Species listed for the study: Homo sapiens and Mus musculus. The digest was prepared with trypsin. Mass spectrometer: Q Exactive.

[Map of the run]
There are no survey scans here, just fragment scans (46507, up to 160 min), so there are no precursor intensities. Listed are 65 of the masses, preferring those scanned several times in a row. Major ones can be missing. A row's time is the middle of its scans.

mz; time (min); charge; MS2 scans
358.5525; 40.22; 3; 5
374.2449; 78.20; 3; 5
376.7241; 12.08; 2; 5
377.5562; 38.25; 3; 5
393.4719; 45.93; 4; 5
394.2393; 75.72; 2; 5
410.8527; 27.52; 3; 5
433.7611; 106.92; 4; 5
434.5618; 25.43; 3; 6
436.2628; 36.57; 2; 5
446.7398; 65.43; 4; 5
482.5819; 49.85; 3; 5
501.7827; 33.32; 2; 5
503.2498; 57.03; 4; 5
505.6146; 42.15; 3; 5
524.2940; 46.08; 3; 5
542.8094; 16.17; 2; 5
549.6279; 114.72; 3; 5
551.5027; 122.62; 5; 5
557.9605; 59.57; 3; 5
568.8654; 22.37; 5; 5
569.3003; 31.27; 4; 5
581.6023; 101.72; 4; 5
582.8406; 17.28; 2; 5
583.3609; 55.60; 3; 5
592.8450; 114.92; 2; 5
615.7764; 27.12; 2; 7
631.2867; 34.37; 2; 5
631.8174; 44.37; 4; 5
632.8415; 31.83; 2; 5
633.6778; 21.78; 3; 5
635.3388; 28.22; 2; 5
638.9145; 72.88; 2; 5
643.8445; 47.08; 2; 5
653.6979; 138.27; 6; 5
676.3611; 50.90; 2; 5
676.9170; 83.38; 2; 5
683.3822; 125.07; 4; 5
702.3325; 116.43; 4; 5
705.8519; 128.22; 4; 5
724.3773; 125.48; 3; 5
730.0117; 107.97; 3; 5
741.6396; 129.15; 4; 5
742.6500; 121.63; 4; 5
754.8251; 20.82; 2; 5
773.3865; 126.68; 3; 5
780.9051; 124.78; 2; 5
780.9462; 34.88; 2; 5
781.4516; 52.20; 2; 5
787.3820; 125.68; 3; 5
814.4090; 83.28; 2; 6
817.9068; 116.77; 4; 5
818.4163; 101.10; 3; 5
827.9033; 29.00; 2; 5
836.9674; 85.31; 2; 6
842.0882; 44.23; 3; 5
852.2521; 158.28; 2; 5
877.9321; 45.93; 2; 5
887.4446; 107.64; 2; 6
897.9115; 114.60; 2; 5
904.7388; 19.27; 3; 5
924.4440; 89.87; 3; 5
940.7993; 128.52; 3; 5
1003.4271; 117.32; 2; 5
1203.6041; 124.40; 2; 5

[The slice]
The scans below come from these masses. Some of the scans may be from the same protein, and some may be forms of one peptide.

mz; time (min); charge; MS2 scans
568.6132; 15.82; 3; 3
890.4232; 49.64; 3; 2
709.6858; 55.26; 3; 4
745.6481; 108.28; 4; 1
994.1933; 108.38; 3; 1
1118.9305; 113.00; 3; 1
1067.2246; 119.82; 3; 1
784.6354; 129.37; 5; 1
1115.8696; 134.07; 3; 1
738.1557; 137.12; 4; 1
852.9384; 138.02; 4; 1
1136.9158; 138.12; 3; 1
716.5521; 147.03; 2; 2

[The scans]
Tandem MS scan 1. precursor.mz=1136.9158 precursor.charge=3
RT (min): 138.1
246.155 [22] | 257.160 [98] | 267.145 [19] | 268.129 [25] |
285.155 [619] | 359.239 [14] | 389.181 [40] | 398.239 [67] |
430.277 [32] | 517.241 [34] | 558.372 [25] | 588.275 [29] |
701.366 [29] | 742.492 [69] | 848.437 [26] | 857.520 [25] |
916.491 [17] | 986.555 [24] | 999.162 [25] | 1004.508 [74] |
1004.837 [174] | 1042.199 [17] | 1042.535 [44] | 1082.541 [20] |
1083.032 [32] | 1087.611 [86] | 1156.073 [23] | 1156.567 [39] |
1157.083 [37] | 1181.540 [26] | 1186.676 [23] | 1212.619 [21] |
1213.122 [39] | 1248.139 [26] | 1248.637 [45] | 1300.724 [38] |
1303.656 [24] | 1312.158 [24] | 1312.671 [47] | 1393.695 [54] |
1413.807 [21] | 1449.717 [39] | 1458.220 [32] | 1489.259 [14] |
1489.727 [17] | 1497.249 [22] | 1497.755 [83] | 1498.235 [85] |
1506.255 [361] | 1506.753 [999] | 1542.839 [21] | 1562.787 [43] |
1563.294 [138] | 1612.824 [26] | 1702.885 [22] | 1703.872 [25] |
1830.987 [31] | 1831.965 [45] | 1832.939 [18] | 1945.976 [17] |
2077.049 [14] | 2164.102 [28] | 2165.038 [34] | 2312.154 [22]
What it could be:
1) NAVIPQYQALFSMDKC(+57.02)ELNVTEDALKAIAR [very high, 99%]
Annotated peaks: 246.16 -> y2, 257.16 -> a3, 267.15 -> b3-H2O, 268.13 -> b3-NH3, 285.16 -> b3, 359.24 -> y3, 389.18 -> PQY internal, 398.24 -> b4, 430.28 -> y4, 517.24 -> PQYQ internal, 558.37 -> y5, 588.28 -> PQYQA internal, 701.37 -> PQYQAL internal, 742.49 -> y7, 857.52 -> y8, 986.56 -> y9, 1042.20 -> y27 3+, 1042.54 -> y27 3+ 13C, 1082.54 -> y19 2+, 1087.61 -> y10, 1156.07 -> y20 2+, 1156.57 -> y20 2+ 13C, 1186.68 -> y11, 1212.62 -> y21 2+, 1213.12 -> y21 2+ 13C, 1248.14 -> y22 2+, 1248.64 -> y22 2+ 13C, 1300.72 -> y12, 1303.66 -> y23-NH3 2+, 1312.16 -> y23 2+, 1393.70 -> y24 2+, 1413.81 -> y13, 1497.25 -> y26-H2O 2+, 1497.76 -> y26-NH3 2+, 1506.26 -> y26 2+, 1506.75 -> y26 2+ 13C, 1542.84 -> y14, 1562.79 -> y27 2+, 1563.29 -> y27 2+ 13C, 1702.89 -> y15, 1830.99 -> y16, 1945.98 -> y17, 2077.05 -> y18, 2164.10 -> y19

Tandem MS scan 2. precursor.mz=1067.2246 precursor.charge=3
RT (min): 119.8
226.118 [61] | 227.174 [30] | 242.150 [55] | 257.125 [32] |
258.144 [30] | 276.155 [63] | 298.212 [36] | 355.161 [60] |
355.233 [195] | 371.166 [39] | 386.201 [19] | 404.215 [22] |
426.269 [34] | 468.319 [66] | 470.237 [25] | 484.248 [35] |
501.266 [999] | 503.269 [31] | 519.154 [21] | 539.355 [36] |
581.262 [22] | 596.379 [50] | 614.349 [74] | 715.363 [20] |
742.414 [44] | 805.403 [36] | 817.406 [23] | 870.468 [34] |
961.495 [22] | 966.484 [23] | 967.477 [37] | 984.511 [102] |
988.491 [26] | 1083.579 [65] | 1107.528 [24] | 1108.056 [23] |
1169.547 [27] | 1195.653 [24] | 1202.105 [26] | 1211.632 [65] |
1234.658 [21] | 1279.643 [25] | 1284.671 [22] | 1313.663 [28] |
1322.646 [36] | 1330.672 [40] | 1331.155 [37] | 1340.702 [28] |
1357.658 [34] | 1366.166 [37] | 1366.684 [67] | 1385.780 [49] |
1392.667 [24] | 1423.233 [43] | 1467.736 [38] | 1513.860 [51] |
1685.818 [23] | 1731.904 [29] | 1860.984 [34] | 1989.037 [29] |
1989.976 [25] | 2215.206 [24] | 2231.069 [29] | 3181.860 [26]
What it could be:
1) LLQIAGISPHGNALGASMQQQVNQQIPQEK picked at isotope +1 [very low, 35%]
2) LLQIAGISPHGNALGASMQQ(+0.98)QVNQQIPQEK [very low, 30%]
3) LLQIAGISPHGNALGASMQ(+0.98)QQVNQQIPQEK [very low, 10%]
4) LLQIAGISPHGN(+0.98)ALGASMQQQVNQQIPQEK [very low, 10%]
Annotated peaks for the first candidate: 226.12 -> PQ internal, 227.17 -> b2, 242.15 -> LQ internal, 257.13 -> QQ internal, 258.14 -> y2-H2O, 276.16 -> y2, 355.16 -> PQE internal, 355.23 -> b3, 371.17 -> NQQ internal, 386.20 -> y3-H2O, 404.22 -> y3, 426.27 -> LQIA internal, 468.32 -> b4, 470.24 -> QQVN internal, 484.25 -> y4-NH3, 501.27 -> y4, 539.36 -> b5, 596.38 -> b6, 614.35 -> y5, 742.41 -> y6, 870.47 -> y7, 966.48 -> y8-H2O, 967.48 -> y8-NH3, 984.51 -> y8, 1083.58 -> y9, 1202.11 -> y22 2+, 1211.63 -> y10, 1284.67 -> b25-NH3 2+, 1322.65 -> y11-NH3, 1330.67 -> y25 2+, 1340.70 -> b26-H2O 2+, 1357.66 -> y26-NH3 2+, 1366.17 -> y26 2+, 1385.78 -> b14, 1467.74 -> y12, 1513.86 -> b16, 1685.82 -> y14, 1731.90 -> b18, 2215.21 -> b22

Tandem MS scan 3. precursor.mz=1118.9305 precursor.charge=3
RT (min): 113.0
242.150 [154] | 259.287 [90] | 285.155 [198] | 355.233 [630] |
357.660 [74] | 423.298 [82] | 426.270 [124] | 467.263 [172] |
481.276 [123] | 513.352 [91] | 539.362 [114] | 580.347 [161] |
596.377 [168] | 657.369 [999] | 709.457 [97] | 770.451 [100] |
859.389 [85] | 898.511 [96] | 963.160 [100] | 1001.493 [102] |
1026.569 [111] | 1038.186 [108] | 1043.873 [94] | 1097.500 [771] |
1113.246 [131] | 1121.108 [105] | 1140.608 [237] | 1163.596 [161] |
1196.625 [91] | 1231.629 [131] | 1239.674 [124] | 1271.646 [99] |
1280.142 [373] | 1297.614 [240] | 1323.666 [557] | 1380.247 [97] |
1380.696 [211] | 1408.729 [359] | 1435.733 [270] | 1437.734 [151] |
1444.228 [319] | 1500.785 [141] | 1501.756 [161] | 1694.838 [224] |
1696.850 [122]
What it could be:
1) LLQIAGISPHGNALGASMQQQVNQQIPQEKR [high, 90%]
Annotated peaks: 242.15 -> LQ internal, 355.23 -> b3, 426.27 -> LQIA internal, 467.26 -> QQIP internal, 539.36 -> b5, 596.38 -> b6, 657.37 -> y5, 709.46 -> b7, 770.45 -> y6, 898.51 -> y7, 1026.57 -> y8, 1113.25 -> precursor-NH3 3+, 1140.61 -> y9, 1231.63 -> y22 2+, 1239.67 -> y10, 1271.65 -> y23-NH3 2+, 1280.14 -> y23 2+, 1323.67 -> y24 2+, 1408.73 -> y26 2+, 1435.73 -> y27-NH3 2+, 1444.23 -> y27 2+, 1500.79 -> y28 2+

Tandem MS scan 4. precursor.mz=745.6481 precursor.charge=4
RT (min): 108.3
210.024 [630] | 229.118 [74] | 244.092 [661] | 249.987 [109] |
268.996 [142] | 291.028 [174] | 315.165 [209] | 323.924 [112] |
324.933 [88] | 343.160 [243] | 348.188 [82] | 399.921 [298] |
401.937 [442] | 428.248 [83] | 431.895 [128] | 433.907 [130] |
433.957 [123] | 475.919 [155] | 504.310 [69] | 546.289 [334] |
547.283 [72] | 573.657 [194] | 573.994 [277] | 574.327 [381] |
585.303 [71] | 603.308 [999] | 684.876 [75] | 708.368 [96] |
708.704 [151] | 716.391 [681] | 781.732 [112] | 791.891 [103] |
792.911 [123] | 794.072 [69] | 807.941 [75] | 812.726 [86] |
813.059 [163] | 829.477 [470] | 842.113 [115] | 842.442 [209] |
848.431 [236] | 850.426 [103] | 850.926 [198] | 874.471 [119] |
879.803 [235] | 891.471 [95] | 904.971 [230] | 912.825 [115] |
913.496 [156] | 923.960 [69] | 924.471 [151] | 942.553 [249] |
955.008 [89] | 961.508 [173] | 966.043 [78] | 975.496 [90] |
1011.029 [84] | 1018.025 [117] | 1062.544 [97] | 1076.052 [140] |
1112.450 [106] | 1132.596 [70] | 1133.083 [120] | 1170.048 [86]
What it could be:
1) GGEVLDSSHDDIKLEKSNILLLGPTGSGK [high, 90%]
Annotated peaks: 244.09 -> b3, 315.17 -> a4, 343.16 -> b4, 348.19 -> y4, 428.25 -> SNIL internal, 546.29 -> y6, 585.30 -> y7-H2O, 603.31 -> y7, 684.88 -> y26 4+, 716.39 -> y8, 829.48 -> y9, 842.11 -> y24 3+, 842.44 -> y24 3+ 13C, 879.80 -> y25 3+, 912.83 -> y26 3+, 942.55 -> y10, 1076.05 -> b20 2+, 1112.45 -> b11, 1132.60 -> b21 2+

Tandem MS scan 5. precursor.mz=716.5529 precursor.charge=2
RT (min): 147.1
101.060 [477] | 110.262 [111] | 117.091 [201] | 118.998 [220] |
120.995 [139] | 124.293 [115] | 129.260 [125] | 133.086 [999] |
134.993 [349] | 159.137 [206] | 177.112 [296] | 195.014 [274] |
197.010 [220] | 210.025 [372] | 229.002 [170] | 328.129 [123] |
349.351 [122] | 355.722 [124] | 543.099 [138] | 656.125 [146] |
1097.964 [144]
What it could be: no confident match

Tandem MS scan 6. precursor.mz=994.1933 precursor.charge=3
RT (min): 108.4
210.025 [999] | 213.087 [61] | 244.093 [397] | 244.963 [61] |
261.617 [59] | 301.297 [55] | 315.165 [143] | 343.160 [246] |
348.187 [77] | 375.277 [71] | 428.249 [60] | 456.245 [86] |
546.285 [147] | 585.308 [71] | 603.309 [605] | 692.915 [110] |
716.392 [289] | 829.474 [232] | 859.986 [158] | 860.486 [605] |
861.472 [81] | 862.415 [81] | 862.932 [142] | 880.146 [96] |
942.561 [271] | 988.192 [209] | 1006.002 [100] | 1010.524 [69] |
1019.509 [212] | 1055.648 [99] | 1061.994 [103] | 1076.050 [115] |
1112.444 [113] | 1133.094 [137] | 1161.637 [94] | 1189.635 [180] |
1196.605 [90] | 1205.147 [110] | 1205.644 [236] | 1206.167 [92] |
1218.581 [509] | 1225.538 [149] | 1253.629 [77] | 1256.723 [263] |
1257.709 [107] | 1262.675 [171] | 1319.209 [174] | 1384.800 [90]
What it could be:
1) GGEVLDSSHDDIKLEKSNILLLGPTGSGK picked at isotope +1 [very high, 99%]
Annotated peaks: 244.09 -> b3, 315.17 -> a4, 343.16 -> b4, 348.19 -> y4, 428.25 -> a5, 456.25 -> b5, 546.29 -> y6, 585.31 -> y7-H2O, 603.31 -> y7, 692.92 -> y14 2+, 716.39 -> y8, 829.47 -> y9, 862.42 -> b16 2+, 942.56 -> y10, 988.19 -> precursor-NH3 3+, 1019.51 -> b19 2+, 1055.65 -> y11, 1076.05 -> b20 2+, 1112.44 -> b11, 1161.64 -> y22 2+, 1205.15 -> y23 2+, 1205.64 -> y23 2+ 13C, 1225.54 -> b12, 1256.72 -> y13, 1262.68 -> y24 2+, 1319.21 -> y25 2+, 1384.80 -> y14

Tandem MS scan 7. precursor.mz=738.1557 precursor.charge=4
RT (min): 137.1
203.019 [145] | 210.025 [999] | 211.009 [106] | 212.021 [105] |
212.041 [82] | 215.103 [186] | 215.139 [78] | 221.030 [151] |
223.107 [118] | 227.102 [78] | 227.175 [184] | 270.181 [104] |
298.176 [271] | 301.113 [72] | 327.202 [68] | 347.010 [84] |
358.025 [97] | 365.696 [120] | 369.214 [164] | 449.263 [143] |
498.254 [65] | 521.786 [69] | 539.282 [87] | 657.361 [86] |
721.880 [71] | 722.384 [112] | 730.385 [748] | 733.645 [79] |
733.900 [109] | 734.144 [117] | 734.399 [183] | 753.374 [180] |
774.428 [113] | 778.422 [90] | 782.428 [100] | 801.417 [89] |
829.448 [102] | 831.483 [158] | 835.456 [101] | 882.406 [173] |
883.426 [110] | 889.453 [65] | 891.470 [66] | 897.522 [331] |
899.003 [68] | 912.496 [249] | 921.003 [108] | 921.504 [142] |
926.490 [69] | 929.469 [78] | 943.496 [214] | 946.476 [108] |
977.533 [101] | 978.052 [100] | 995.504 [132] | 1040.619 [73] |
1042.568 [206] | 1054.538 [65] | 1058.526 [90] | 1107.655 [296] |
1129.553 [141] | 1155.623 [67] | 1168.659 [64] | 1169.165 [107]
What it could be:
1) DVGGEGVQQGLLKLLEGTIVNVPEKNSR [high, 90%]
Annotated peaks: 215.10 -> b2, 301.11 -> GGEG internal, 327.20 -> IVN internal, 365.70 -> y6 2+, 521.79 -> y9 2+, 657.36 -> y12 2+, 721.88 -> y13 2+, 722.38 -> y13 2+ 13C, 730.39 -> y6, 733.65 -> precursor-H2O 4+, 733.90 -> precursor-NH3 4+, 734.14 -> precursor-NH3 4+ 13C, 734.40 -> precursor-NH3 4+ 13C2, 778.42 -> y14 2+, 829.45 -> y7, 831.48 -> y23 3+, 889.45 -> b18-NH3 2+, 899.00 -> y16 2+, 912.50 -> y26 3+, 943.50 -> y8, 1040.62 -> y19 2+, 1042.57 -> y9, 1168.66 -> y21 2+, 1169.17 -> y21 2+ 13C

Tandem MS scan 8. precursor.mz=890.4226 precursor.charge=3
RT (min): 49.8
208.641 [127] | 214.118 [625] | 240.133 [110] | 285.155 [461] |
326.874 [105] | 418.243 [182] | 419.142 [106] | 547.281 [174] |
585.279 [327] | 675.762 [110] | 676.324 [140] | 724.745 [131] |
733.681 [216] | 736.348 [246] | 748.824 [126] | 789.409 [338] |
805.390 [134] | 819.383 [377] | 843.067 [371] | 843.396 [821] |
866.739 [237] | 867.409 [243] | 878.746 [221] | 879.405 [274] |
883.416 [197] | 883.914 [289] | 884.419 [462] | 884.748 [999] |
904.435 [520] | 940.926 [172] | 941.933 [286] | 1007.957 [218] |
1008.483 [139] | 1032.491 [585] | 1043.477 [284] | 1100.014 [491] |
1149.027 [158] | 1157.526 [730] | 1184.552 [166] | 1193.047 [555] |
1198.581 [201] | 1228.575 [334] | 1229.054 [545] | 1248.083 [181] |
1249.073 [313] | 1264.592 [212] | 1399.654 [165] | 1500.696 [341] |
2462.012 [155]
What it could be:
1) AAAAADLANRSGESNTHQDIEEKDR [very high, 99%]
Annotated peaks: 214.12 -> b3, 285.16 -> b4, 418.24 -> y3, 547.28 -> y4, 585.28 -> y9 2+, 676.32 -> y5, 736.35 -> y12 2+, 789.41 -> y6, 819.38 -> b17 2+, 843.07 -> y23 3+, 843.40 -> y23 3+ 13C, 866.74 -> y24 3+, 883.42 -> b18 2+, 883.91 -> b18 2+ 13C, 884.42 -> precursor-H2O 3+, 884.75 -> precursor-NH3 3+, 904.44 -> y7, 940.93 -> b19 2+, 941.93 -> y16-H2O 2+, 1007.96 -> y17 2+, 1032.49 -> y8, 1043.48 -> y18 2+, 1100.01 -> y19 2+, 1149.03 -> y20-NH3 2+, 1157.53 -> y20 2+, 1184.55 -> y21-NH3 2+, 1193.05 -> y21 2+, 1198.58 -> b13, 1228.58 -> y22 2+, 1248.08 -> b24 2+, 1399.65 -> b15, 1500.70 -> b16

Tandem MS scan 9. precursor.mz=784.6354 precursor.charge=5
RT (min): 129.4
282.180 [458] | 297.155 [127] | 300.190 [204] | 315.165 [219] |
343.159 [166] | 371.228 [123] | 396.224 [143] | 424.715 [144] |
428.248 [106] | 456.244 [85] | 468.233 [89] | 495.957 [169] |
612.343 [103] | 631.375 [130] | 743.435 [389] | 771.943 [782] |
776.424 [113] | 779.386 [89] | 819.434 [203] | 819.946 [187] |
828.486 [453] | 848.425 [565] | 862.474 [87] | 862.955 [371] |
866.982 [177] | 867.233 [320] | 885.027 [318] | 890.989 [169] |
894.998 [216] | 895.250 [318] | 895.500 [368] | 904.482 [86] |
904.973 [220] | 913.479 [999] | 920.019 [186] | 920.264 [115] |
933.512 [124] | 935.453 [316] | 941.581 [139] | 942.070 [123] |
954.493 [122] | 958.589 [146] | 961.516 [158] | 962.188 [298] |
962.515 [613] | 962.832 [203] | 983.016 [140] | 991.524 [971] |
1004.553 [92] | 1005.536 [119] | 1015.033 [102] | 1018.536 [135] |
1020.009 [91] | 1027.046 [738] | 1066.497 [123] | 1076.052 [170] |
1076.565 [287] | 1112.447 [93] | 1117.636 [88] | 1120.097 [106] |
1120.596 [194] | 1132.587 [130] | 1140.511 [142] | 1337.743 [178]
Relative to scan 4, this peptide measures about 939.58 Da heavier. Recurring here: scan 4's b4, b11, b20 2+ and b21 2+.
What it could be:
1) GGEVLDSSHDDIKLEKSNILLLGPTGSGKTLLAQTLAK [high, 90%]
Annotated peaks: 315.17 -> a4, 343.16 -> b4, 456.24 -> b5, 495.96 -> y15 3+, 631.38 -> y6, 743.44 -> y15 2+, 771.94 -> y16 2+, 828.49 -> y17 2+, 885.03 -> y18 2+, 958.59 -> y9, 1076.05 -> b20 2+, 1112.45 -> b11, 1120.60 -> b33 3+, 1132.59 -> b21 2+
Looks chimeric with: ISVAGVTSSNVGYLAHAIHQVTK/3 at m/z 784.76, with 300.19 -> b3, 371.23 -> b4, 428.25 -> b5, 612.34 -> y5, 1004.55 -> y9, 1117.64 -> y10

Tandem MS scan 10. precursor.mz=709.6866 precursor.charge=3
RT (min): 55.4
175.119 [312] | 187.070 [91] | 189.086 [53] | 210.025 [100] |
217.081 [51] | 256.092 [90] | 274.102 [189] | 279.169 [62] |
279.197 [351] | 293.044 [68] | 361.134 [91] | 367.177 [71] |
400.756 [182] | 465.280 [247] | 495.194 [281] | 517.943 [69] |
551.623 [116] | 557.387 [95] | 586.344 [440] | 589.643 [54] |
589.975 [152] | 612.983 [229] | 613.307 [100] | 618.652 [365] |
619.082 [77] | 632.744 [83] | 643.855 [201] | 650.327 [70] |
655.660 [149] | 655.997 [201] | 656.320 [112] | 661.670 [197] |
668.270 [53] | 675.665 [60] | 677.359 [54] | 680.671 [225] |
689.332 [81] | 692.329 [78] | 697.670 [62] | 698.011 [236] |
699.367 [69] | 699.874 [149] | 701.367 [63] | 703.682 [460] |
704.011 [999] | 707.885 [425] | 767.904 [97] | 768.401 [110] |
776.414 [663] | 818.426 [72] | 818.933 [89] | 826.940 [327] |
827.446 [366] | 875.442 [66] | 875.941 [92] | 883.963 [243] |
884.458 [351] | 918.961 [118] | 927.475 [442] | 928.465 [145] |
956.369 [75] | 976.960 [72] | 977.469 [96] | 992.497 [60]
What it could be:
1) SGESNTHQDIEEKDRLLR [very high, 99%]
Annotated peaks: 175.12 -> y1, 187.07 -> GE internal, 189.09 -> ES-CO internal, 217.08 -> ES internal, 256.09 -> b3-H2O, 274.10 -> b3, 279.20 -> y4 2+, 361.13 -> b4, 400.76 -> y6 2+, 465.28 -> y7 2+, 557.39 -> y4, 586.34 -> y9 2+, 618.65 -> y15 3+, 643.86 -> y10 2+, 661.67 -> y16 3+, 680.67 -> y17 3+, 699.37 -> y11-NH3 2+, 703.68 -> precursor-H2O 3+, 704.01 -> precursor-NH3 3+, 707.89 -> y11 2+, 767.90 -> y12-NH3 2+, 768.40 -> y12-NH3 2+ 13C, 776.41 -> y12 2+, 818.43 -> y13-NH3 2+, 818.93 -> y13-NH3 2+ 13C, 826.94 -> y13 2+, 827.45 -> y13 2+ 13C, 875.44 -> y14-NH3 2+, 875.94 -> y14-NH3 2+ 13C, 883.96 -> y14 2+, 884.46 -> y14 2+ 13C, 918.96 -> y15-NH3 2+, 927.48 -> y15 2+, 956.37 -> b9, 976.96 -> b17 2+, 977.47 -> b17 2+ 13C

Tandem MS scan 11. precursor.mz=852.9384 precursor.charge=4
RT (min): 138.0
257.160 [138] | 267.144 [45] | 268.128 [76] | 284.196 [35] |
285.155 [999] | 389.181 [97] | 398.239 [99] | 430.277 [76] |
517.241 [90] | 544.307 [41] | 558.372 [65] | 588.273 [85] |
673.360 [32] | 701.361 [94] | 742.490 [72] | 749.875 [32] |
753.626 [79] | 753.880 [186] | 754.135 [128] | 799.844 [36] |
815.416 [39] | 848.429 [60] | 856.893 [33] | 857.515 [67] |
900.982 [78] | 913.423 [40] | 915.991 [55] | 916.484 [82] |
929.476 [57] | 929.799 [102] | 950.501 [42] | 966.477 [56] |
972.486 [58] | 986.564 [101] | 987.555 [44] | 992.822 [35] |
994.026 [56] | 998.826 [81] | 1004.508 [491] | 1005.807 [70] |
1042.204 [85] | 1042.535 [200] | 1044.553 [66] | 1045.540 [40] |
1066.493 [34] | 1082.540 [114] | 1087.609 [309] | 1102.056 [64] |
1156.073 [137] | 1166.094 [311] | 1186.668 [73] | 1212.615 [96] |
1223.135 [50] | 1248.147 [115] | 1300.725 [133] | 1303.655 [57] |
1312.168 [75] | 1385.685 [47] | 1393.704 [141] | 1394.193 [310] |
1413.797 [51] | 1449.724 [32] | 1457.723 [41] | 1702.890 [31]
The same neutral mass as scan 1, at another charge and at about the same time. Recurring here: scan 1's y15, y19 2+, y20 2+, y21 2+, y22 2+, y23 2+, y24 2+ and y27 3+.
What it could be:
1) NAVIPQYQALFSMDKC(+57.02)ELNVTEDALKAIAR [very high, 99%]
Annotated peaks: 257.16 -> a3, 267.14 -> b3-H2O, 268.13 -> b3-NH3, 284.20 -> AVI internal, 285.16 -> b3, 389.18 -> PQY internal, 398.24 -> b4, 430.28 -> y4, 517.24 -> PQYQ internal, 544.31 -> y10 2+, 558.37 -> y5, 588.27 -> PQYQA internal, 701.36 -> PQYQAL internal, 742.49 -> y7, 848.43 -> precursor-H2O 4+, 857.52 -> y8, 915.99 -> y16 2+, 916.48 -> y16 2+ 13C, 929.48 -> y24 3+, 986.56 -> y9, 1004.51 -> y26 3+, 1042.20 -> y27 3+, 1042.54 -> y27 3+ 13C, 1082.54 -> y19 2+, 1087.61 -> y10, 1156.07 -> y20 2+, 1186.67 -> y11, 1212.62 -> y21 2+, 1248.15 -> y22 2+, 1300.73 -> y12, 1303.66 -> y23-NH3 2+, 1312.17 -> y23 2+, 1393.70 -> y24 2+, 1413.80 -> y13, 1457.72 -> y25 2+, 1702.89 -> y15

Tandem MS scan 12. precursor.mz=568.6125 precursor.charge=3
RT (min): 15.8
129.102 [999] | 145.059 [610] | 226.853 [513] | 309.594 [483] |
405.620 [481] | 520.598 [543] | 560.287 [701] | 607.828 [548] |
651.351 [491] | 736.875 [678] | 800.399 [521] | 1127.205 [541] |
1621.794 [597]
What it could be:
1) SGSGNSGKGGNQLRC(+57.02)PK [high, 90%]
Annotated peaks: 129.10 -> y1-H2O, 145.06 -> b2, 520.60 -> y15 3+, 560.29 -> y4, 607.83 -> y11 2+, 651.35 -> y12 2+, 736.88 -> y14 2+, 800.40 -> y16-NH3 2+

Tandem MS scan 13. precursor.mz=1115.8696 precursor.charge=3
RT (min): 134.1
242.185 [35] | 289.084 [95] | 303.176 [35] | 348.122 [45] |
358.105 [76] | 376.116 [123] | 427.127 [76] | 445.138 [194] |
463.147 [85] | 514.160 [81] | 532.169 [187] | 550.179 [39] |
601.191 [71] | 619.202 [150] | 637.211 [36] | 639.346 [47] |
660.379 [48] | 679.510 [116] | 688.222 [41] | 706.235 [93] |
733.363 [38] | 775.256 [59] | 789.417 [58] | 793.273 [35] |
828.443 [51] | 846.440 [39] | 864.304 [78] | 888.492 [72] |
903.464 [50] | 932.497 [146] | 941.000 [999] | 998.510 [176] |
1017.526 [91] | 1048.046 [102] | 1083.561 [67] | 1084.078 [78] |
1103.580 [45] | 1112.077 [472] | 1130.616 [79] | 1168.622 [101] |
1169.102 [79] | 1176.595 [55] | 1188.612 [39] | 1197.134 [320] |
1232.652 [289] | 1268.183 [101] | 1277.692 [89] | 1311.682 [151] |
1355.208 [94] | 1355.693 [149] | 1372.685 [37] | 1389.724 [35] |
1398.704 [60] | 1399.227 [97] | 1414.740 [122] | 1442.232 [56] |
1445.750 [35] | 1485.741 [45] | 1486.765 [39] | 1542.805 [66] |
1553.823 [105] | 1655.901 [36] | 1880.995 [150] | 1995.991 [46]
What it could be:
1) (+42.01)-MDSSSSSSAAGLGAVDPQLQHFIEVETQKQR [very high, 99%]
Annotated peaks: 289.08 -> b2, 303.18 -> y2, 348.12 -> a3, 358.11 -> b3-H2O, 376.12 -> b3, 445.14 -> b4-H2O, 463.15 -> b4, 532.17 -> b5-H2O, 550.18 -> b5, 619.20 -> b6-H2O, 637.21 -> b6, 639.35 -> y10 2+, 660.38 -> y5, 706.24 -> b7-H2O, 789.42 -> y6, 793.27 -> b8-H2O, 828.44 -> y13 2+, 864.30 -> b9-H2O, 888.49 -> y7, 932.50 -> y15-NH3 2+, 941.00 -> y15 2+, 998.51 -> y16 2+, 1017.53 -> y8, 1048.05 -> y17 2+, 1083.56 -> y18 2+, 1103.58 -> y19-NH3 2+, 1112.08 -> y19 2+, 1130.62 -> y9, 1168.62 -> y20 2+, 1188.61 -> y21-NH3 2+, 1197.13 -> y21 2+, 1232.65 -> y22 2+, 1268.18 -> y23 2+, 1277.69 -> y10, 1311.68 -> y24 2+, 1355.21 -> y25 2+, 1389.72 -> y26-H2O 2+, 1398.70 -> y26 2+, 1414.74 -> y11, 1442.23 -> y27 2+, 1485.74 -> y28 2+, 1542.81 -> y12, 1655.90 -> y13, 1881.00 -> y15, 1995.99 -> y16

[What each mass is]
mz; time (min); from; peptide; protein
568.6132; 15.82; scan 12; SGSGNSGKGGNQLRC(+57.02)PK; CLPX
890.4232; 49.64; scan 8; AAAAADLANRSGESNTHQDIEEKDR; CLPX
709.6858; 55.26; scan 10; SGESNTHQDIEEKDRLLR; CLPX
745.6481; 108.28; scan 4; GGEVLDSSHDDIKLEKSNILLLGPTGSGK; CLPX
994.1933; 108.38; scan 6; GGEVLDSSHDDIKLEKSNILLLGPTGSGK picked at isotope +1; CLPX
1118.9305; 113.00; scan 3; LLQIAGISPHGNALGASMQQQVNQQIPQEKR; CLPX
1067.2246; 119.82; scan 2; LLQIAGISPHGNALGASMQQQVNQQIPQEK picked at isotope +1 (modification uncertain); CLPX
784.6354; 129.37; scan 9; GGEVLDSSHDDIKLEKSNILLLGPTGSGKTLLAQTLAK; CLPX
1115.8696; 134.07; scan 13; (+42.01)-MDSSSSSSAAGLGAVDPQLQHFIEVETQKQR; TIMM8A
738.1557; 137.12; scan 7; DVGGEGVQQGLLKLLEGTIVNVPEKNSR; CLPX
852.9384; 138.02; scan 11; NAVIPQYQALFSMDKC(+57.02)ELNVTEDALKAIAR; CLPX
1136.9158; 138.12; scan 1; NAVIPQYQALFSMDKC(+57.02)ELNVTEDALKAIAR; CLPX
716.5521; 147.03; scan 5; unknown; -

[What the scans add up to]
- Scans 1, 2, 3, 4, 6, 7, 8, 9, 10, 11 and 12: 9 peptides of ATP-dependent clpX-like chaperone, mitochondrial (CLPX, O76031). These scans cover residues 91-107, 240-308, 374-401, 453-480 and 523-552 of its 633 residues.